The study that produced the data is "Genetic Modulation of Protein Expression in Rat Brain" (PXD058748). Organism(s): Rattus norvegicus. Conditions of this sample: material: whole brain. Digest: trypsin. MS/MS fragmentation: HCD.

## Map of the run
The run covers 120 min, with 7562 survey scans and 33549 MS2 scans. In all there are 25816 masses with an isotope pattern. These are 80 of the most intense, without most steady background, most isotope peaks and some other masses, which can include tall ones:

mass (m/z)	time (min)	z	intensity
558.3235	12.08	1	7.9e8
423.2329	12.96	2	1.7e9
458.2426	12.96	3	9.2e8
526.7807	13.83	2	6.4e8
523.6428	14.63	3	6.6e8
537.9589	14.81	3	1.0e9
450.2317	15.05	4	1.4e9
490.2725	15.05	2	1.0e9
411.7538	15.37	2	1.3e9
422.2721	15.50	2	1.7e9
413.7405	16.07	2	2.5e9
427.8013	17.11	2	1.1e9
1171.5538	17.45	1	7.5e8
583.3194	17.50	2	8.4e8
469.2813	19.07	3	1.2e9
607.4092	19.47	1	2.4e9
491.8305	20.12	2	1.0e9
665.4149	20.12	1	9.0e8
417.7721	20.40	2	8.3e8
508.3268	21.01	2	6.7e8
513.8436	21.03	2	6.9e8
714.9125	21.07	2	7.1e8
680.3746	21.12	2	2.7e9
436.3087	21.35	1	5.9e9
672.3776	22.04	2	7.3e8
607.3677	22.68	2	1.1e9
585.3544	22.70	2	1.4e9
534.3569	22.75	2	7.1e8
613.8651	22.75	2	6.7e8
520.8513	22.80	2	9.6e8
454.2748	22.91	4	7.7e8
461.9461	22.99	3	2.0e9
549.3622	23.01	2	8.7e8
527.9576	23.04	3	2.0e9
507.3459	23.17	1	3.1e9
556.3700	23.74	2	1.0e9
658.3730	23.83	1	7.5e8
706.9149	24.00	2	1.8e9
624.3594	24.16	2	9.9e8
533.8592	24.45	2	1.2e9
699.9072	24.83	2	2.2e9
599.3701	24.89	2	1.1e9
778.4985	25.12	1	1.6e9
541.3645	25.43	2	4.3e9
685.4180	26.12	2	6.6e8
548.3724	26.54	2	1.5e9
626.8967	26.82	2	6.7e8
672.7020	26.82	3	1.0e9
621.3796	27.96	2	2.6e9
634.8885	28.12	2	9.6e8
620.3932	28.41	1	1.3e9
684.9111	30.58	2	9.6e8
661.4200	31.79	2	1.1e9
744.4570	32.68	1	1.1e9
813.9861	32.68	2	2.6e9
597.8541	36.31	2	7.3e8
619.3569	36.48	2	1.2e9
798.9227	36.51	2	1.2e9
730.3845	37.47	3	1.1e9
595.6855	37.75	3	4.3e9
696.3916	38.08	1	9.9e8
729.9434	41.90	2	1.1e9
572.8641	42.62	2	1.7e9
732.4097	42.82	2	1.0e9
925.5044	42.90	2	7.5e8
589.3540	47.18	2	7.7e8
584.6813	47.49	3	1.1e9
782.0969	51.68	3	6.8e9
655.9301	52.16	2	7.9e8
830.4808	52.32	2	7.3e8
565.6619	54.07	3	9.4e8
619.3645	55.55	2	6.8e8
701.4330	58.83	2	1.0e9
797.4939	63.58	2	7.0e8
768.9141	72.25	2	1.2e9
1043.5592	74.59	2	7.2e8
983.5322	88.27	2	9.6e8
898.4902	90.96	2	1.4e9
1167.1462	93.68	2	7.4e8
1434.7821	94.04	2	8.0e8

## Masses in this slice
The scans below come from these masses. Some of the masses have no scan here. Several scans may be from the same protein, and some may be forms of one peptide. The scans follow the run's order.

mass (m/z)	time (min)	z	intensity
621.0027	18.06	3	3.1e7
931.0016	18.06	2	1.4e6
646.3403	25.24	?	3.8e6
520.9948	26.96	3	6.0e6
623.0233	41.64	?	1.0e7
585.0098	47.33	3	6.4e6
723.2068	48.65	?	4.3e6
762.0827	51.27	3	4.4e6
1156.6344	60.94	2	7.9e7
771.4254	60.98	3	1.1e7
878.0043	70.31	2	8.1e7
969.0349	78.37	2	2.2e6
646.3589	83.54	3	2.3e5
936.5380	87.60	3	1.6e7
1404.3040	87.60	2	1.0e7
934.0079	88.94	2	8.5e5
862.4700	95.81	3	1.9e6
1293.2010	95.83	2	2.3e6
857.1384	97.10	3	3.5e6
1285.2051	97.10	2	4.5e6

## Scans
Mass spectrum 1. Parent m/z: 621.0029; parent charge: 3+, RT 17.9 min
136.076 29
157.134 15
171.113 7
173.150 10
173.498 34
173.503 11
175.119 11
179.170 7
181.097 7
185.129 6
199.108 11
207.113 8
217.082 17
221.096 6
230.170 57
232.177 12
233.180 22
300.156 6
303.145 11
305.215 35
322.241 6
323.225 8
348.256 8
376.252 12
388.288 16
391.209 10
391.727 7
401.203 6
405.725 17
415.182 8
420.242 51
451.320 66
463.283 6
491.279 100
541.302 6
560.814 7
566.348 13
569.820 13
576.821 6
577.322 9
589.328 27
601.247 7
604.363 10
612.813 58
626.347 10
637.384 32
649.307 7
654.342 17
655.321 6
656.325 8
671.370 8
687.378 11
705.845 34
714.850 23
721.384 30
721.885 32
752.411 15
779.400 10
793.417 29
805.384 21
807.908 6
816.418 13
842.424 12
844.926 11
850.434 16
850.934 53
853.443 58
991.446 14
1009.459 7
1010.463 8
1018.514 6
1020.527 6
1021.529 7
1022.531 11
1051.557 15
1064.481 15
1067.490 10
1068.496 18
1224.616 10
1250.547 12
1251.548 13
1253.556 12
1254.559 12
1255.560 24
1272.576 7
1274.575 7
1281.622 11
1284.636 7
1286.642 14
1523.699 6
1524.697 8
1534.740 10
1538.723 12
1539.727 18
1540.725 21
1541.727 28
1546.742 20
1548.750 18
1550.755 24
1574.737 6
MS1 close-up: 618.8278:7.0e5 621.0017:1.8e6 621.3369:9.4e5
Matches:
#1 (+304.21)-DAYRPTTDADK(+304.21)	confident
From: Microtubule-actin cross-linking factor 1 (Macf1, D3ZHV2)
Assigned peaks:
  136.076 imm(Y)
  300.156 internal PTT
  305.215 cleaved tag
  391.209 internal AYR
  405.725 b4++
  415.182 internal PTTD
  420.242 b1
  451.320 y1
  463.283 a2
  491.279 b2
  566.348 y2
  601.247 internal PTTDAD
  612.813 b8++
  626.347 a3
  637.384 y3
  654.342 b3
  705.845 b10++
  721.384 y10++
  721.885 y10++ 13C
  752.411 y4
  793.417 b4-NH3
  1051.557 y7
  1224.616 b8

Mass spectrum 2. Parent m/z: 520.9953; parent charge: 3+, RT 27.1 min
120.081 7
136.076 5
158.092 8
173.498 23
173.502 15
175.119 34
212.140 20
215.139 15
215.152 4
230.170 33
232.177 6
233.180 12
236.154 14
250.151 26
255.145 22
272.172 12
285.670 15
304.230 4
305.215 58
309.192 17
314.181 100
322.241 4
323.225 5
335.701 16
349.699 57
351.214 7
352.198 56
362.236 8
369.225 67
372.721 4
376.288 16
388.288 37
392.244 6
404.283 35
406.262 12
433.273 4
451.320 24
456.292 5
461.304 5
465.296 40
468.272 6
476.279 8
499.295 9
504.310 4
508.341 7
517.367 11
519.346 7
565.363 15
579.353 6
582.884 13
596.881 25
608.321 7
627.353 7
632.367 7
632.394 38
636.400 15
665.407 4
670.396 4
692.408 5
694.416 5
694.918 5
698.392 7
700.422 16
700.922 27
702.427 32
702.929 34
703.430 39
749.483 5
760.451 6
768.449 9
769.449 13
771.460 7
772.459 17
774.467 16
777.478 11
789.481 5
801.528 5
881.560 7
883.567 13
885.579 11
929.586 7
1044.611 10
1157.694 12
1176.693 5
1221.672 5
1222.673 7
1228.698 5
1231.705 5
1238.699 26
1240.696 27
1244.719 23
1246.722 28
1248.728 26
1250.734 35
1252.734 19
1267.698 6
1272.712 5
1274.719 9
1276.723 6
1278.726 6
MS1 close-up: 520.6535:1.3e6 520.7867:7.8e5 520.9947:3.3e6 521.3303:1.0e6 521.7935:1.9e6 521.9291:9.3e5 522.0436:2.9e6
Matches:
#1 (+304.21)-VLDQK(+304.21)PPR	confident
From: Microtubule-associated protein 9 (Map9, D3ZAG3)
Assigned peaks:
  158.092 y1-NH3
  175.119 y1
  255.145 y2-NH3
  272.172 y2
  305.215 cleaved tag
  351.214 y3-H2O
  352.198 y3-NH3
  369.225 y3
  376.288 a1
  404.283 b1
  465.296 y5++
  517.367 b2
  579.353 y7++
  596.881 b5++
  632.394 b3
  636.400 b6-H2O++
  760.451 b4
  789.481 internal LDQK(+304.21)
  801.528 y4
  929.586 y5
  1044.611 y6
  1157.694 y7

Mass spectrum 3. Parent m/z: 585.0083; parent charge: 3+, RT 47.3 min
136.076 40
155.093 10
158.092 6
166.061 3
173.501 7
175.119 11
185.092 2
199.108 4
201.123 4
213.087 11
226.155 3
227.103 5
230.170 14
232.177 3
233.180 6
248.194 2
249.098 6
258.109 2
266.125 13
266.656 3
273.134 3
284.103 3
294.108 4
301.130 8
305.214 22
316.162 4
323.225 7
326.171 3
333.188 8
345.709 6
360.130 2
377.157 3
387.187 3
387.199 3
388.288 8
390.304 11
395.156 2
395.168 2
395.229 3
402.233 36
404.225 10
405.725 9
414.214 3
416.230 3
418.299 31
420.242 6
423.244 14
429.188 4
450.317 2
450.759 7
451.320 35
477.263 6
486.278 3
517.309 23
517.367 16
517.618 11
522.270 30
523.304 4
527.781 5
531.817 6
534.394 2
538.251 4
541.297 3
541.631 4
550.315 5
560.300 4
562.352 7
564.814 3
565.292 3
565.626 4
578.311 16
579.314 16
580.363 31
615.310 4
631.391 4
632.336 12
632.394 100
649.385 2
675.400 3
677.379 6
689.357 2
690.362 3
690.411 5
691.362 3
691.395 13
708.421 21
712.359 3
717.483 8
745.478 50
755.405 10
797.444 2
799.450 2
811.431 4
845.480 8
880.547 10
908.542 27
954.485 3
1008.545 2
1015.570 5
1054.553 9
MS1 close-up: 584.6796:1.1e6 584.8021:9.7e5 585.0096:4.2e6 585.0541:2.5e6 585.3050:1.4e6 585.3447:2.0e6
Matches:
#1 (+304.21)-LVDLYHQEK(+304.21)	confident
From: SKI3 subunit of superkiller complex (Skic3, D3ZL50)
Assigned peaks:
  136.076 imm(Y)
  258.109 internal QE
  266.125 internal HQ
  273.134 internal YH-CO
  301.130 internal YH
  305.214 cleaved tag
  345.709 y3-H2O++
  377.157 internal HQE-H2O
  390.304 a1
  395.168 internal HQE
  414.214 internal LYH
  418.299 b1
  423.244 y4++
  429.188 internal YHQ
  451.320 y1
  517.367 b2
  523.304 b6++
  562.352 y2-H2O
  580.363 y2
  632.394 b3
  690.411 y3-H2O
  691.395 y3-NH3
  708.421 y3
  717.483 a4
  745.478 b4
  845.480 y4
  880.547 a5
  908.542 b5
  1008.545 y5

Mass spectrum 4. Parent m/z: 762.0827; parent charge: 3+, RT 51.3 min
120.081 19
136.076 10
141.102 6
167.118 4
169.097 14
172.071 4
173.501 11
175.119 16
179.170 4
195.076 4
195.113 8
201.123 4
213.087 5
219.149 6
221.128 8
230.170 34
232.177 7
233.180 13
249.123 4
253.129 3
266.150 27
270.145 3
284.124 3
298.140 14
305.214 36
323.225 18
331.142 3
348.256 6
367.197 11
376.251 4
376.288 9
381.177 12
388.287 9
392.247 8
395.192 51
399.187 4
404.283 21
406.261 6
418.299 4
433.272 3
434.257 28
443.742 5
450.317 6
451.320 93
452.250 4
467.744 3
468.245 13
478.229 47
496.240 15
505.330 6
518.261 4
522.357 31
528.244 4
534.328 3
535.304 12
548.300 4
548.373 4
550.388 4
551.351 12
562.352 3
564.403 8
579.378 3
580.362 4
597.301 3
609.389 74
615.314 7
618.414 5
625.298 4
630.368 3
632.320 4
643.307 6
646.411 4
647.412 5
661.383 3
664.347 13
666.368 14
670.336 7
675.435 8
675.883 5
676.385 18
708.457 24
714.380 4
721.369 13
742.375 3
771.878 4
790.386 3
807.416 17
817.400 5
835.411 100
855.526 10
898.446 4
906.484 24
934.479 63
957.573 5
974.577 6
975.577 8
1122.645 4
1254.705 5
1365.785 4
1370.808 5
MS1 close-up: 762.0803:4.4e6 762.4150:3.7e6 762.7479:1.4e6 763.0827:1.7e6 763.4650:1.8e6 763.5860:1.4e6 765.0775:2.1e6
Matches:
#1 (+304.21)-ETEGNVPPAETFVSAK(+304.21)	confident
From: Microtubule-actin cross-linking factor 1 (Macf1, D3ZHV2)
Assigned peaks:
  120.081 imm(F)
  141.102 internal PA-CO
  167.118 internal PP-CO
  169.097 internal PA
  172.071 internal GN
  195.113 internal PP
  221.128 internal TF-CO
  249.123 internal TF
  266.150 internal PPA
  298.140 internal PAE
  305.214 cleaved tag
  395.192 internal PPAE
  399.187 internal PAET
  406.261 a1
  434.257 b1
  451.320 y1
  496.240 internal PPAET
  505.330 y2-NH3
  522.357 y2
  535.304 b2
  609.389 y3
  643.307 internal PPAETF
  664.347 b3
  675.883 y10++
  708.457 y4
  721.369 b4
  807.416 a5
  817.400 b5-H2O
  835.411 b5
  855.526 y5
  906.484 a6
  934.479 b6

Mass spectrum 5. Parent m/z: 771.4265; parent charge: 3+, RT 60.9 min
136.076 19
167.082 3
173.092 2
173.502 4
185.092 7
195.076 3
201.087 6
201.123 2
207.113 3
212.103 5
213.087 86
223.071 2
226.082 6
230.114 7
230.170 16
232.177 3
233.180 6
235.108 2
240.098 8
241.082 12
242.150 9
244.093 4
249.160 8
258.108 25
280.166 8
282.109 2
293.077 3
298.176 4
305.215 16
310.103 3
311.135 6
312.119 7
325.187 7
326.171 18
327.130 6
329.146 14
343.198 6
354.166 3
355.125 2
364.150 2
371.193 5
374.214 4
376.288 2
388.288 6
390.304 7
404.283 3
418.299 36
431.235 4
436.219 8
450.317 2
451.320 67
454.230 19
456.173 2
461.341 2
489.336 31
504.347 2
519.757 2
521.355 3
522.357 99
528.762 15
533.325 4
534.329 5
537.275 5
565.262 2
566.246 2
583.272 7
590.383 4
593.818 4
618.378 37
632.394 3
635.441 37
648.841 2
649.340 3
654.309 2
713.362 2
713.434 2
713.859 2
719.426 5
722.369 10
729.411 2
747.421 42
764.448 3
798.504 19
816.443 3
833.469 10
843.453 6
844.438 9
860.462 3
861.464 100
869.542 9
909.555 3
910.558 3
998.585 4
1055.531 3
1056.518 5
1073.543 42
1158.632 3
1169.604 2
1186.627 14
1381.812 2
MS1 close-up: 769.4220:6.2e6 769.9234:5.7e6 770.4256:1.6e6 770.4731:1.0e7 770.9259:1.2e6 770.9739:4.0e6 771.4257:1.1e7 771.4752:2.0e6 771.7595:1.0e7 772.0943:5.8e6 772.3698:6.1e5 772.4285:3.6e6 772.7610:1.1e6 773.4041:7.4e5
Matches:
#1 (+304.21)-LAEENPDLQEAYIAK(+304.21)	confident
From: Ganglioside-induced differentiation-associated protein 1 (Gdap1, D4A5X7)
Assigned peaks:
  136.076 imm(Y)
  173.092 internal AE-CO
  185.092 internal PD-CO
  201.087 internal AE
  207.113 internal AY-CO
  212.103 internal NP
  213.087 internal PD
  226.082 internal EN-H2O
  230.114 internal QE-CO
  235.108 internal AY
  240.098 internal QE-H2O
  242.150 internal LQ
  244.093 internal EN
  258.108 internal QE
  305.215 cleaved tag
  311.135 internal QEA-H2O
  326.171 internal PDL
  327.130 internal NPD
  329.146 internal QEA
  364.150 internal EAY
  371.193 internal LQE
  390.304 a1
  418.299 b1
  451.320 y1
  454.230 internal PDLQ
  456.173 internal ENPD
  461.341 a2
  489.336 b2
  504.347 y2-H2O
  522.357 y2
  583.272 internal PDLQE
  590.383 a3
  618.378 b3
  635.441 y3
  654.309 internal PDLQEA
  719.426 a4
  729.411 b4-H2O
  747.421 b4
  798.504 y4
  833.469 a5
  843.453 b5-H2O
  844.438 b5-NH3
  861.464 b5
  869.542 y5
  998.585 y6
  1055.531 b7-H2O
  1056.518 b7-NH3
  1073.543 b7
  1158.632 a8
  1169.604 b8-NH3
  1186.627 b8

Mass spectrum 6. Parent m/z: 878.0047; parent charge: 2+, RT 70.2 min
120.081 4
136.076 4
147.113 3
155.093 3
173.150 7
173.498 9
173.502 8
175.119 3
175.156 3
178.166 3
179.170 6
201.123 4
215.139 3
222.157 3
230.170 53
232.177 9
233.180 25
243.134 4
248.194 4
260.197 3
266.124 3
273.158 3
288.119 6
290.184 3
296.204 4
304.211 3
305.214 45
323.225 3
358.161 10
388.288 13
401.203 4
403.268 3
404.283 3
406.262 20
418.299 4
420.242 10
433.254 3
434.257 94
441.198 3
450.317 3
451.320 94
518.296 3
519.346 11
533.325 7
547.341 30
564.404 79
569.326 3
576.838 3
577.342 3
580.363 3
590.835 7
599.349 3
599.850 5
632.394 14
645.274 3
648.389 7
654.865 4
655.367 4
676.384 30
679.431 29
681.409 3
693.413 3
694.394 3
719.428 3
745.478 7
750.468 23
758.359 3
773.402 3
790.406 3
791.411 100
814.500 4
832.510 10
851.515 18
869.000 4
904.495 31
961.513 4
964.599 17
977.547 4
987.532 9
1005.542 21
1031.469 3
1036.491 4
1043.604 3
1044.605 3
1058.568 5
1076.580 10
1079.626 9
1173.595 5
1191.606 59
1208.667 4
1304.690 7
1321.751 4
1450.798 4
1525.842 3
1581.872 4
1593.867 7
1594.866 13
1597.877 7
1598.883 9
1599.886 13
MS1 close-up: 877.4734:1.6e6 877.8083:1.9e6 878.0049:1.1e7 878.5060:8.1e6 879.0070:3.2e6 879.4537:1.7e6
Matches:
#1 (+304.21)-LEEDIEASLK(+304.21)	confident
From: Calcium-binding and spermatid-specific protein 1 (Cabs1, Q68FX6)
Assigned peaks:
  201.123 internal SL
  215.139 internal IE-CO
  243.134 internal IE
  288.119 internal EAS
  305.214 cleaved tag
  358.161 internal EDI
  401.203 internal IEAS
  418.299 b1
  451.320 y1
  519.346 a2
  547.341 b2
  564.404 y2
  648.389 a3
  676.384 b3
  773.402 b4-H2O
  791.411 b4
  851.515 y5
  869.000 p-H2O++
  904.495 b5
  964.599 y6
  1079.626 y7
  1173.595 b8-H2O
  1191.606 b8
  1208.667 y8
  1304.690 b9

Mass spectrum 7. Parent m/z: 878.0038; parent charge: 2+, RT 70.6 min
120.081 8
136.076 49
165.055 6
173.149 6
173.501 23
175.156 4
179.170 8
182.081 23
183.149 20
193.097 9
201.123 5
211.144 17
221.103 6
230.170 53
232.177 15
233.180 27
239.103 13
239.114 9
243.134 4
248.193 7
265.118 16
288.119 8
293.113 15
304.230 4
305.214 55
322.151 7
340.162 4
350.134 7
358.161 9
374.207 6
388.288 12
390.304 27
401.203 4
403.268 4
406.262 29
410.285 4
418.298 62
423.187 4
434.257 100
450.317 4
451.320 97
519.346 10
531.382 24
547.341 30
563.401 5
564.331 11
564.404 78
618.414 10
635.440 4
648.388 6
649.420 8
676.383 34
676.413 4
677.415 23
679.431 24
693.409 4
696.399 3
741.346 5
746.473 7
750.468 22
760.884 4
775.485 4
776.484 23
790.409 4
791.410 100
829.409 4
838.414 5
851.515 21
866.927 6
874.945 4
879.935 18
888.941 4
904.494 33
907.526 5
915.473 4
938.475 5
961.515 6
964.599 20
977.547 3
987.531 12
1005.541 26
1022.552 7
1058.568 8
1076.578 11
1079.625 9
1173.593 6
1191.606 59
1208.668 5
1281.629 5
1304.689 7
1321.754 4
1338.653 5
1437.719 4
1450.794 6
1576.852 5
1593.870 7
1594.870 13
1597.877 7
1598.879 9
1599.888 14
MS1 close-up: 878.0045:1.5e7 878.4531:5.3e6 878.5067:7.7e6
Same precursor as scan 6 and at about the same time. The peaks in common include that scan's b8, b9, y1, y2, y5, y6, y7 and y8.
Matches:
#1 (+304.21)-LEEDIEASLK(+304.21)	fairly confident
#2 (+304.21)-LEEDIESALK(+304.21)	doubtful
The order of two neighbouring residues is in doubt.
From: Calcium-binding and spermatid-specific protein 1 (Cabs1, Q68FX6)
Assigned peaks under the best match:
  288.119 internal EAS
  305.214 cleaved tag
  358.161 internal EDI
  390.304 a1
  401.203 internal IEAS
  418.298 b1
  451.320 y1
  519.346 a2
  547.341 b2
  564.404 y2
  648.388 a3
  676.383 b3
  791.410 b4
  851.515 y5
  904.494 b5
  964.599 y6
  1079.625 y7
  1173.593 b8-H2O
  1191.606 b8
  1208.668 y8
  1304.689 b9

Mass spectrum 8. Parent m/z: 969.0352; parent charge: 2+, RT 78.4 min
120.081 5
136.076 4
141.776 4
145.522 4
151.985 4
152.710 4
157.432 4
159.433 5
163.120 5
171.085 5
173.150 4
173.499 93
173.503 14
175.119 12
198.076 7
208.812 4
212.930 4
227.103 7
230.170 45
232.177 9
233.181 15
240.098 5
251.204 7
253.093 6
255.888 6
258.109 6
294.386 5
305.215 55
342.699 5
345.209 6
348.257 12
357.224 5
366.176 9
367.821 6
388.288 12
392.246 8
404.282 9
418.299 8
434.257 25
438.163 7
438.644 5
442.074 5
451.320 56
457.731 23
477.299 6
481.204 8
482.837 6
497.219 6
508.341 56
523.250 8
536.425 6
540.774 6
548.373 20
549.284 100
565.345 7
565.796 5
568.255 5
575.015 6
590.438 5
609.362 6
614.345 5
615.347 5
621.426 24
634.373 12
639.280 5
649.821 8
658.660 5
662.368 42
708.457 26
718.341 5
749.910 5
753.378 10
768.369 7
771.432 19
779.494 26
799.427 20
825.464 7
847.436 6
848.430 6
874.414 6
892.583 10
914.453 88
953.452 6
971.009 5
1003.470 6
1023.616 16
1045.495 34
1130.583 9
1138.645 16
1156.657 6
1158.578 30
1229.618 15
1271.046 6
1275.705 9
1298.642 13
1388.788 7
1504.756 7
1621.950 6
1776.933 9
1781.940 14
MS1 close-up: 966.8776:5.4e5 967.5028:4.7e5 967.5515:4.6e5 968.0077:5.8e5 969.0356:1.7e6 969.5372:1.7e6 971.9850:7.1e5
Matches:
#1 (+304.21)-EDLHDMLASLGK(+304.21)	confident
From: Myosin regulatory light chain 12B (Myl12b, P18666) (or a close relative)
Assigned peaks:
  253.093 internal HD
  305.215 cleaved tag
  366.176 internal DLH
  434.257 b1
  451.320 y1
  481.204 internal DLHD
  497.219 internal LHDM
  508.341 y2
  523.250 b6++
  549.284 b2
  621.426 y3
  634.373 a3
  649.821 b9-H2O++
  662.368 b3
  708.457 y4
  771.432 a4
  779.494 y5
  799.427 b4
  892.583 y6
  914.453 b5
  1023.616 y7
  1045.495 b6
  1130.583 a7
  1138.645 y8
  1158.578 b7
  1229.618 b8
  1275.705 y9
  1298.642 b9-H2O
  1388.788 y10

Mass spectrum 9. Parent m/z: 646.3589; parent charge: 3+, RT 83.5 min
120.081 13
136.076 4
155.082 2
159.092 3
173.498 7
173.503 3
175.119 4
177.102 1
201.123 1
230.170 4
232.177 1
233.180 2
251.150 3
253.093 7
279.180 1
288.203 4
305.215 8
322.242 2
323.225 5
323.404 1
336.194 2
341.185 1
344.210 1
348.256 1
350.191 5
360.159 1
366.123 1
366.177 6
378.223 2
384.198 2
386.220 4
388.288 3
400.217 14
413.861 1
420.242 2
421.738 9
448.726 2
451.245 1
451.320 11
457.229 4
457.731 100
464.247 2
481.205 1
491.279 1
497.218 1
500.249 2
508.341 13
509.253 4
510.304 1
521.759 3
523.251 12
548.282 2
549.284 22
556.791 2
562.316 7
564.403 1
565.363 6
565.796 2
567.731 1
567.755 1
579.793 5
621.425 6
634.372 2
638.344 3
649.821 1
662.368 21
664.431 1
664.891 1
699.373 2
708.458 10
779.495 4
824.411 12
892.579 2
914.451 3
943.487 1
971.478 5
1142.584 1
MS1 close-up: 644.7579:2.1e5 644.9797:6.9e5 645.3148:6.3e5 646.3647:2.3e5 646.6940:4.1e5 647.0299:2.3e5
Same neutral mass as scan 8, at another charge, but 5 min later. Shared peaks include that scan's b5, b6++, y1, y2, y3, y4, y5 and y6.
Matches:
#1 (+304.21)-EDLHDMLASLGK(+304.21)	confident
From: Myosin regulatory light chain 12B (Myl12b, P18666) (or a close relative)
Assigned peaks:
  201.123 internal SL
  251.150 internal LH
  253.093 internal HD
  305.215 cleaved tag
  360.159 internal DML
  366.177 internal DLH
  400.217 b4++
  448.726 b5-H2O++
  451.320 y1
  457.731 b5++
  481.205 internal DLHD
  497.218 internal LHDM
  508.341 y2
  523.251 b6++
  549.284 b2
  579.793 b7++
  621.425 y3
  634.372 a3
  649.821 b9-H2O++
  662.368 b3
  708.458 y4
  779.495 y5
  892.579 y6
  914.451 b5

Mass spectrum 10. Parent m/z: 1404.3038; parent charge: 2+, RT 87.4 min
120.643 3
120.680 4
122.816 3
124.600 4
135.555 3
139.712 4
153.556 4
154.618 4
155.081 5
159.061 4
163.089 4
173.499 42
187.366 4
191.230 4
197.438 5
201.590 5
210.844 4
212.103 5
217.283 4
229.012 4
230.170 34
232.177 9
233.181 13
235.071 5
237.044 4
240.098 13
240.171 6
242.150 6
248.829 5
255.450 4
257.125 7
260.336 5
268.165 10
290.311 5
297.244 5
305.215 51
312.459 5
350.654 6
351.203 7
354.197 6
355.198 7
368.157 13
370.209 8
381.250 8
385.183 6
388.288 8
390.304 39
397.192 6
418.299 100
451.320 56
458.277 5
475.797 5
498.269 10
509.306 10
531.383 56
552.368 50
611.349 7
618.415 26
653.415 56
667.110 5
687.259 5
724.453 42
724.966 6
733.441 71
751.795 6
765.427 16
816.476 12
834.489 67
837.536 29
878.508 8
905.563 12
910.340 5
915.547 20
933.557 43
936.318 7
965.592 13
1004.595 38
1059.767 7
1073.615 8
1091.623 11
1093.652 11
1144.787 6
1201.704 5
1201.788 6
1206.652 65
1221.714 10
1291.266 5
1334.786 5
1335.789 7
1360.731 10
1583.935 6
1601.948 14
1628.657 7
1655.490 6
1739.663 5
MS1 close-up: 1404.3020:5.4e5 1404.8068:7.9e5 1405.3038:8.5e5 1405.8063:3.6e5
Matches:
#1 (+304.21)-LLSDTVASDPGILQQQLATTK(+304.21)	confident
From: Microtubule-actin cross-linking factor 1 (Macf1, D3ZHV2)
Assigned peaks:
  155.081 internal PG
  242.150 internal LQ
  257.125 internal QQ
  268.165 internal PGI
  305.215 cleaved tag
  370.209 internal LQQ
  381.250 internal PGIL
  385.183 internal QQQ
  390.304 a1
  418.299 b1
  451.320 y1
  498.269 internal LQQQ
  509.306 internal PGILQ
  531.383 b2
  552.368 y2
  618.415 b3
  653.415 y3
  724.453 y4
  733.441 b4
  816.476 b5-H2O
  834.489 b5
  837.536 y5
  905.563 a6
  915.547 b6-H2O
  933.557 b6
  965.592 y6
  1004.595 b7
  1073.615 b8-H2O
  1091.623 b8
  1093.652 y7
  1206.652 b9
  1221.714 y8
  1334.786 y9
  1335.789 y9 13C
  1360.731 b11
  1583.935 y12-H2O
  1601.948 y12

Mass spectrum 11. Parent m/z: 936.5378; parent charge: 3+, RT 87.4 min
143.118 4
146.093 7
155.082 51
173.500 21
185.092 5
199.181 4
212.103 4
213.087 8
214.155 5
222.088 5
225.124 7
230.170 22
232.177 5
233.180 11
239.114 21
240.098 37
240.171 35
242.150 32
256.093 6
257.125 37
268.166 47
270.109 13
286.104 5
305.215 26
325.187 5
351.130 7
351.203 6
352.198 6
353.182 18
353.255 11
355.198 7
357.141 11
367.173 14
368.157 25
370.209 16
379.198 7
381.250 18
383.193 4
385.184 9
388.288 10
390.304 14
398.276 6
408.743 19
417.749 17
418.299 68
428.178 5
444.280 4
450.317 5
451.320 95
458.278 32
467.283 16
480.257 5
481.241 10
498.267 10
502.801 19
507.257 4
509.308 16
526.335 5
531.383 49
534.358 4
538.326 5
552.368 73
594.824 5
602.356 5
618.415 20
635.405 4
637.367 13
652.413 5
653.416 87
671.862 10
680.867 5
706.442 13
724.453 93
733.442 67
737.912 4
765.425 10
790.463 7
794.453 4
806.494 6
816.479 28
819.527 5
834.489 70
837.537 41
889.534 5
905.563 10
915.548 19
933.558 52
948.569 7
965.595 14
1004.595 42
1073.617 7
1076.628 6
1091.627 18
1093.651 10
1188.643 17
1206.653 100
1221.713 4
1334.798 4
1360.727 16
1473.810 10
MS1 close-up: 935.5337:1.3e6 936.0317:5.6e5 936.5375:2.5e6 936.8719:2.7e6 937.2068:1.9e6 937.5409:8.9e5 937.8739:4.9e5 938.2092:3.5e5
The same neutral mass as scan 10, at another charge and at about the same time. Shared peaks include that scan's y2, y3, y4, y5, y6, y7, y8 and y9.
Matches:
#1 (+304.21)-LLSDTVASDPGILQQQLATTK(+304.21)	confident
From: Microtubule-actin cross-linking factor 1 (Macf1, D3ZHV2)
Assigned peaks:
  155.082 internal PG
  185.092 internal DP-CO
  213.087 internal DP
  214.155 internal LQ-CO
  242.150 internal LQ
  257.125 internal QQ
  268.166 internal PGI
  270.109 internal DPG
  305.215 cleaved tag
  357.141 internal SDPG
  370.209 internal LQQ
  381.250 internal PGIL
  383.193 internal DPGI
  385.184 internal QQQ
  390.304 a1
  418.299 b1
  451.320 y1
  498.267 internal LQQQ
  509.308 internal PGILQ
  531.383 b2
  534.358 y2-H2O
  538.326 y7-H2O++
  552.368 y2
  602.356 y8-H2O++
  618.415 b3
  635.405 y3-H2O
  637.367 internal PGILQQ
  653.416 y3
  706.442 y4-H2O
  724.453 y4
  733.442 b4
  806.494 a5
  816.479 b5-H2O
  819.527 y5-H2O
  834.489 b5
  837.537 y5
  905.563 a6
  915.548 b6-H2O
  933.558 b6
  948.569 y6-NH3
  965.595 y6
  1004.595 b7
  1073.617 b8-H2O
  1076.628 y7-NH3
  1091.627 b8
  1093.651 y7
  1188.643 b9-H2O
  1206.653 b9
  1221.713 y8
  1334.798 y9
  1360.727 b11
  1473.810 b12

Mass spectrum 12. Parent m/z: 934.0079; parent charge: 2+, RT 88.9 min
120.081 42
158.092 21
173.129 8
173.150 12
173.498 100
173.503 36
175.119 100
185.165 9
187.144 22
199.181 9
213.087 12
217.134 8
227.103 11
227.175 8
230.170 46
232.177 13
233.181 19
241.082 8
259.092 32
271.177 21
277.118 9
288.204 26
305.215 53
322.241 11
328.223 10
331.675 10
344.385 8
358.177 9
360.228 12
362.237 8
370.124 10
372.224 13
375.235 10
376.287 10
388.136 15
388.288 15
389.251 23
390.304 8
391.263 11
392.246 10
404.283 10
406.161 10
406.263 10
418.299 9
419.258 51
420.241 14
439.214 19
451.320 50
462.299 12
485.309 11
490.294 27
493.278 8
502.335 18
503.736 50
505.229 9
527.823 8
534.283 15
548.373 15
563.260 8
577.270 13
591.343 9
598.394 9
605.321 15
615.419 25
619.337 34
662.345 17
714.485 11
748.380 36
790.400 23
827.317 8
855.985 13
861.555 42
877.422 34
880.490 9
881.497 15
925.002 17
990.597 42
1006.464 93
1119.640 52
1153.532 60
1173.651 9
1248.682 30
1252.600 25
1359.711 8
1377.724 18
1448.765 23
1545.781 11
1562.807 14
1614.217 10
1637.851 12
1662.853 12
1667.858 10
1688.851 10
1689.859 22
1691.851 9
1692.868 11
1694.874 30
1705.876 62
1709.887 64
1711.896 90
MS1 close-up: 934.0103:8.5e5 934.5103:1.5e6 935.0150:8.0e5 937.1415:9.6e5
Matches:
#1 (+304.21)-NAEEEEFVLLTLR	confident
From: Interleukin-1 receptor accessory protein (Il1rap, Q63621)
Assigned peaks:
  120.081 imm(F)
  158.092 y1-NH3
  175.119 y1
  199.181 internal LL-CO
  227.175 internal LL
  241.082 internal EE-H2O
  259.092 internal EE
  271.177 y2-NH3
  277.118 internal EF
  288.204 y2
  305.215 cleaved tag
  328.223 internal LLT
  360.228 internal FVL
  370.124 internal EEE-H2O
  372.224 y3-NH3
  388.136 internal EEE
  389.251 y3
  391.263 a1
  406.161 internal EEF
  419.258 b1
  462.299 a2
  485.309 y4-NH3
  490.294 b2
  502.335 y4
  505.229 internal EEFV
  591.343 a3
  598.394 y5-NH3
  615.419 y5
  619.337 b3
  714.485 y6
  748.380 b4
  861.555 y7
  877.422 b5
  925.002 p-H2O++
  990.597 y8
  1006.464 b6
  1119.640 y9
  1153.532 b7
  1248.682 y10
  1252.600 b8
  1359.711 y11-H2O
  1377.724 y11
  1448.765 y12

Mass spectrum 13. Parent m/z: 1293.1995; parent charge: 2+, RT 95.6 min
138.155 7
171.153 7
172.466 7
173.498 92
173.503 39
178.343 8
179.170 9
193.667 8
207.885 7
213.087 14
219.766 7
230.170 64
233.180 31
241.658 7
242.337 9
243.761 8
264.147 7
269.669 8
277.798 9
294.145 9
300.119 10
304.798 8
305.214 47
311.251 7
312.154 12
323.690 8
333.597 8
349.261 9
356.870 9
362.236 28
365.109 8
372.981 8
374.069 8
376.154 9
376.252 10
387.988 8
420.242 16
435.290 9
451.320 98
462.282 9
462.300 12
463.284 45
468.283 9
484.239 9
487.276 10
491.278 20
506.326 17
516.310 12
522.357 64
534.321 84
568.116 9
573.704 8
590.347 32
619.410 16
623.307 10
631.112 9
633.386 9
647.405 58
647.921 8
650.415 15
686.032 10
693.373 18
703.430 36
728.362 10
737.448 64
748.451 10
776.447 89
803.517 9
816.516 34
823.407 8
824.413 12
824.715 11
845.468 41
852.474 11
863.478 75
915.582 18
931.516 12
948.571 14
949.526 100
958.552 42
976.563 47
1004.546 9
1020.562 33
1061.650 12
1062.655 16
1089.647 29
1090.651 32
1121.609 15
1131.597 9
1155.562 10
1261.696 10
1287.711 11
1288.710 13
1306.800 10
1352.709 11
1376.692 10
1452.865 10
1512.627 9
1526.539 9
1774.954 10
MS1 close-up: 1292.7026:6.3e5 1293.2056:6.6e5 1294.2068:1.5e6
Matches:
#1 (+304.21)-GTALESLIM(+15.99)DITAPDSQAK(+304.21)	confident
From: Microtubule-actin cross-linking factor 1 (Macf1, D3ZHV2)
Assigned peaks:
  213.087 internal PD
  300.119 internal PDS
  305.214 cleaved tag
  362.236 b1
  376.154 internal IM(+15.99)D
  435.290 a2
  451.320 y1
  463.284 b2
  506.326 a3
  516.310 b3-H2O
  522.357 y2
  534.321 b3
  619.410 a4
  633.386 y3-NH3
  647.405 b4
  650.415 y3
  737.448 y4
  748.451 a5
  776.447 b5
  845.468 b6-H2O
  852.474 y5
  863.478 b6
  931.516 y6-H2O
  948.571 a7
  949.526 y6
  958.552 b7-H2O
  976.563 b7
  1020.562 y7
  1061.650 a8
  1089.647 b8
  1090.651 b8 13C
  1121.609 y8
  1287.711 b10-CH4SO
  1288.710 b10-CH4SO 13C

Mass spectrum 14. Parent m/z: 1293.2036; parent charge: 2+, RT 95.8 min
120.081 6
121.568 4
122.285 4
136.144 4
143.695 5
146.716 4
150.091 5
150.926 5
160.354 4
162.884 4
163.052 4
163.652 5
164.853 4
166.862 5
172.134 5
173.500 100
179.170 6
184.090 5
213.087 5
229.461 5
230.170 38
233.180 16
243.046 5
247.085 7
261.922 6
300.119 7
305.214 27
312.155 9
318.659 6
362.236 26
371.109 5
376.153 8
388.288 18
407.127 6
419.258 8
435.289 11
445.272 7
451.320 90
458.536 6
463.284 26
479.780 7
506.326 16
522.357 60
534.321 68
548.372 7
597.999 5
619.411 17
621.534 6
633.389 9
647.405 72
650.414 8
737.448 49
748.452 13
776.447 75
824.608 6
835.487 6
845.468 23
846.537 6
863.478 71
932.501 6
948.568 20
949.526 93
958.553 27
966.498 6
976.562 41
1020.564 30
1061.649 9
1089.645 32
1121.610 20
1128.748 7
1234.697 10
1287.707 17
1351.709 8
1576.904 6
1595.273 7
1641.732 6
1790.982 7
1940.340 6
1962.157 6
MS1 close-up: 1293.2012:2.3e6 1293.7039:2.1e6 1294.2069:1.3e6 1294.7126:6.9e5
Same precursor as scan 13 and at about the same time. Recurring here: that scan's b8, y1, y2, y3, y4, y6, y7 and y8.
Matches:
#1 (+304.21)-GTALESLIM(+15.99)DITAPDSQAK(+304.21)	confident
From: Microtubule-actin cross-linking factor 1 (Macf1, D3ZHV2)
Assigned peaks:
  213.087 internal PD
  300.119 internal PDS
  305.214 cleaved tag
  362.236 b1
  376.153 internal IM(+15.99)D
  435.289 a2
  445.272 b2-H2O
  451.320 y1
  463.284 b2
  506.326 a3
  522.357 y2
  534.321 b3
  619.411 a4
  633.389 y3-NH3
  647.405 b4
  650.414 y3
  737.448 y4
  748.452 a5
  776.447 b5
  835.487 a6
  845.468 b6-H2O
  863.478 b6
  932.501 y6-NH3
  948.568 a7
  949.526 y6
  958.553 b7-H2O
  976.562 b7
  1020.564 y7
  1061.649 a8
  1089.645 b8
  1121.610 y8
  1234.697 y9
  1287.707 b10-CH4SO
  1351.709 b10

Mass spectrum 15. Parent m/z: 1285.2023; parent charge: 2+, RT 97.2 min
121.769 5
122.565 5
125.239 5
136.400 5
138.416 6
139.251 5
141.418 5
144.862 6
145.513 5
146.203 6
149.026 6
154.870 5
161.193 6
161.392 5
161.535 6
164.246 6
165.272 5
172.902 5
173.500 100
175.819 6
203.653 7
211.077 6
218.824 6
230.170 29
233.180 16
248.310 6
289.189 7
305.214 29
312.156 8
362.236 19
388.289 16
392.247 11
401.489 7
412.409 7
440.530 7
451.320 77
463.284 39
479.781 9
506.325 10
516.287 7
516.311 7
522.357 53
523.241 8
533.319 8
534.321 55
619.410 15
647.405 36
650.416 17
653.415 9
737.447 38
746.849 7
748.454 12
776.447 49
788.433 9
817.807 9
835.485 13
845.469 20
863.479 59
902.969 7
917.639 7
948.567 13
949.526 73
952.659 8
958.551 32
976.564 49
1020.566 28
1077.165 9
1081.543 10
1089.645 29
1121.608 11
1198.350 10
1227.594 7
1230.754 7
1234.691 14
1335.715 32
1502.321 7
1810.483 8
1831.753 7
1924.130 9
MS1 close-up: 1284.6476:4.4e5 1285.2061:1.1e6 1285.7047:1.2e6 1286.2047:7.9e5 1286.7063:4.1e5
Compared with scan 13, the neutral mass is about 15.99 Da lighter. Shared peaks include that scan's b8, y1, y2, y3, y4, y6, y7 and y8.
Matches:
#1 (+304.21)-GTALESLIMDITAPDSQAK(+304.21)	confident
From: Microtubule-actin cross-linking factor 1 (Macf1, D3ZHV2)
Assigned peaks:
  305.214 cleaved tag
  362.236 b1
  451.320 y1
  463.284 b2
  506.325 a3
  516.311 b3-H2O
  522.357 y2
  534.321 b3
  619.410 a4
  647.405 b4
  650.416 y3
  737.447 y4
  748.454 a5
  776.447 b5
  835.485 a6
  845.469 b6-H2O
  863.479 b6
  948.567 a7
  949.526 y6
  958.551 b7-H2O
  976.564 b7
  1020.566 y7
  1089.645 b8
  1121.608 y8
  1234.691 y9
  1335.715 b10

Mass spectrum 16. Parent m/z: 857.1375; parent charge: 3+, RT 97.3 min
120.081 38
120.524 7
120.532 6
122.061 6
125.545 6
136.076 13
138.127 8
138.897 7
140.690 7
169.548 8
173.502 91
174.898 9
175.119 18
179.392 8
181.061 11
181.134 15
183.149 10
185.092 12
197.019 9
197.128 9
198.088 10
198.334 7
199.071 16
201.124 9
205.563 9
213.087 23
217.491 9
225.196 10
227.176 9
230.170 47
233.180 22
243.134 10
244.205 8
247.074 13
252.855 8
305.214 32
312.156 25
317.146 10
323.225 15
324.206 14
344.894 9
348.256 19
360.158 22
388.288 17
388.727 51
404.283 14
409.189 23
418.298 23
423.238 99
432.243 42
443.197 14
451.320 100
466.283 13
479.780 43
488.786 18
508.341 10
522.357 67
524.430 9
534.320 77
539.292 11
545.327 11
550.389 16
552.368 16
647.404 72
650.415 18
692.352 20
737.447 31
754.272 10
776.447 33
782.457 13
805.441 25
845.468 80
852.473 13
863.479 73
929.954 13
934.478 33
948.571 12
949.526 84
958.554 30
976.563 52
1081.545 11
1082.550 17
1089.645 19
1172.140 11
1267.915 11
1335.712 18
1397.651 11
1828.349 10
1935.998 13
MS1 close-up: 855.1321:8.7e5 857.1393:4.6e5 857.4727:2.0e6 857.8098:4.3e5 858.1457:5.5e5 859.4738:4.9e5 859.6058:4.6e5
The same neutral mass as scan 15, in a different charge state and at about the same time. Shared peaks include scan 15's b7, b8, b10, y1, y2, y3, y4 and y6.
Matches:
#1 (+304.21)-GTALESLIMDITAPDSQAK(+304.21)	confident
From: Microtubule-actin cross-linking factor 1 (Macf1, D3ZHV2)
Assigned peaks:
  305.214 cleaved tag
  360.158 internal IMD
  451.320 y1
  522.357 y2
  534.320 b3
  647.404 b4
  650.415 y3
  737.447 y4
  776.447 b5
  845.468 b6-H2O
  852.473 y5
  863.479 b6
  948.571 a7
  949.526 y6
  958.554 b7-H2O
  976.563 b7
  1089.645 b8
  1335.712 b10

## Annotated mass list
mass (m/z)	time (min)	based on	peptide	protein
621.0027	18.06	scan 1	(+304.21)-DAYRPTTDADK(+304.21)	Macf1
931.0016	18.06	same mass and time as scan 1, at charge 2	(+304.21)-DAYRPTTDADK(+304.21)	Macf1
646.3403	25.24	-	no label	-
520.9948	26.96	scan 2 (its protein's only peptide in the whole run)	(+304.21)-VLDQK(+304.21)PPR	Map9 (rests on one peptide)
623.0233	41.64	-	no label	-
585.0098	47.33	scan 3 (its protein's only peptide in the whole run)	(+304.21)-LVDLYHQEK(+304.21)	Skic3 (rests on one peptide)
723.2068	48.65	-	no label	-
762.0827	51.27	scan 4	(+304.21)-ETEGNVPPAETFVSAK(+304.21)	Macf1
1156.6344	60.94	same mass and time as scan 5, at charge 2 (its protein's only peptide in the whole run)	(+304.21)-LAEENPDLQEAYIAK(+304.21)	Gdap1 (rests on one peptide)
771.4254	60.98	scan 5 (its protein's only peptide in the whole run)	(+304.21)-LAEENPDLQEAYIAK(+304.21)	Gdap1 (rests on one peptide)
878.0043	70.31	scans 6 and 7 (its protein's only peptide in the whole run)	(+304.21)-LEEDIEASLK(+304.21)	Cabs1 (rests on one peptide)
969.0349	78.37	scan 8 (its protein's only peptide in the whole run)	(+304.21)-EDLHDMLASLGK(+304.21)	Myl12b (or a close relative) (rests on one peptide)
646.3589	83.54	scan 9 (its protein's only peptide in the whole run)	(+304.21)-EDLHDMLASLGK(+304.21)	Myl12b (or a close relative) (rests on one peptide)
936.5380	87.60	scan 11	(+304.21)-LLSDTVASDPGILQQQLATTK(+304.21)	Macf1
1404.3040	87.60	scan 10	(+304.21)-LLSDTVASDPGILQQQLATTK(+304.21)	Macf1
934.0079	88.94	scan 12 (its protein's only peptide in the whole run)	(+304.21)-NAEEEEFVLLTLR	Il1rap (rests on one peptide)
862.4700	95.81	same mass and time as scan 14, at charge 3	(+304.21)-GTALESLIM(+15.99)DITAPDSQAK(+304.21)	Macf1
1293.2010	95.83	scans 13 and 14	(+304.21)-GTALESLIM(+15.99)DITAPDSQAK(+304.21)	Macf1
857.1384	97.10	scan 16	(+304.21)-GTALESLIMDITAPDSQAK(+304.21)	Macf1
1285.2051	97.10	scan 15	(+304.21)-GTALESLIMDITAPDSQAK(+304.21)	Macf1

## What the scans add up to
- Scans 1, 4, 10, 11, 13, 14, 15 and 16: 4 peptides of Microtubule-actin cross-linking factor 1 (Macf1, D3ZHV2). These scans cover residues 1958-1978, 2278-2293, 2323-2341 and 5153-5163 of its 5430 residues.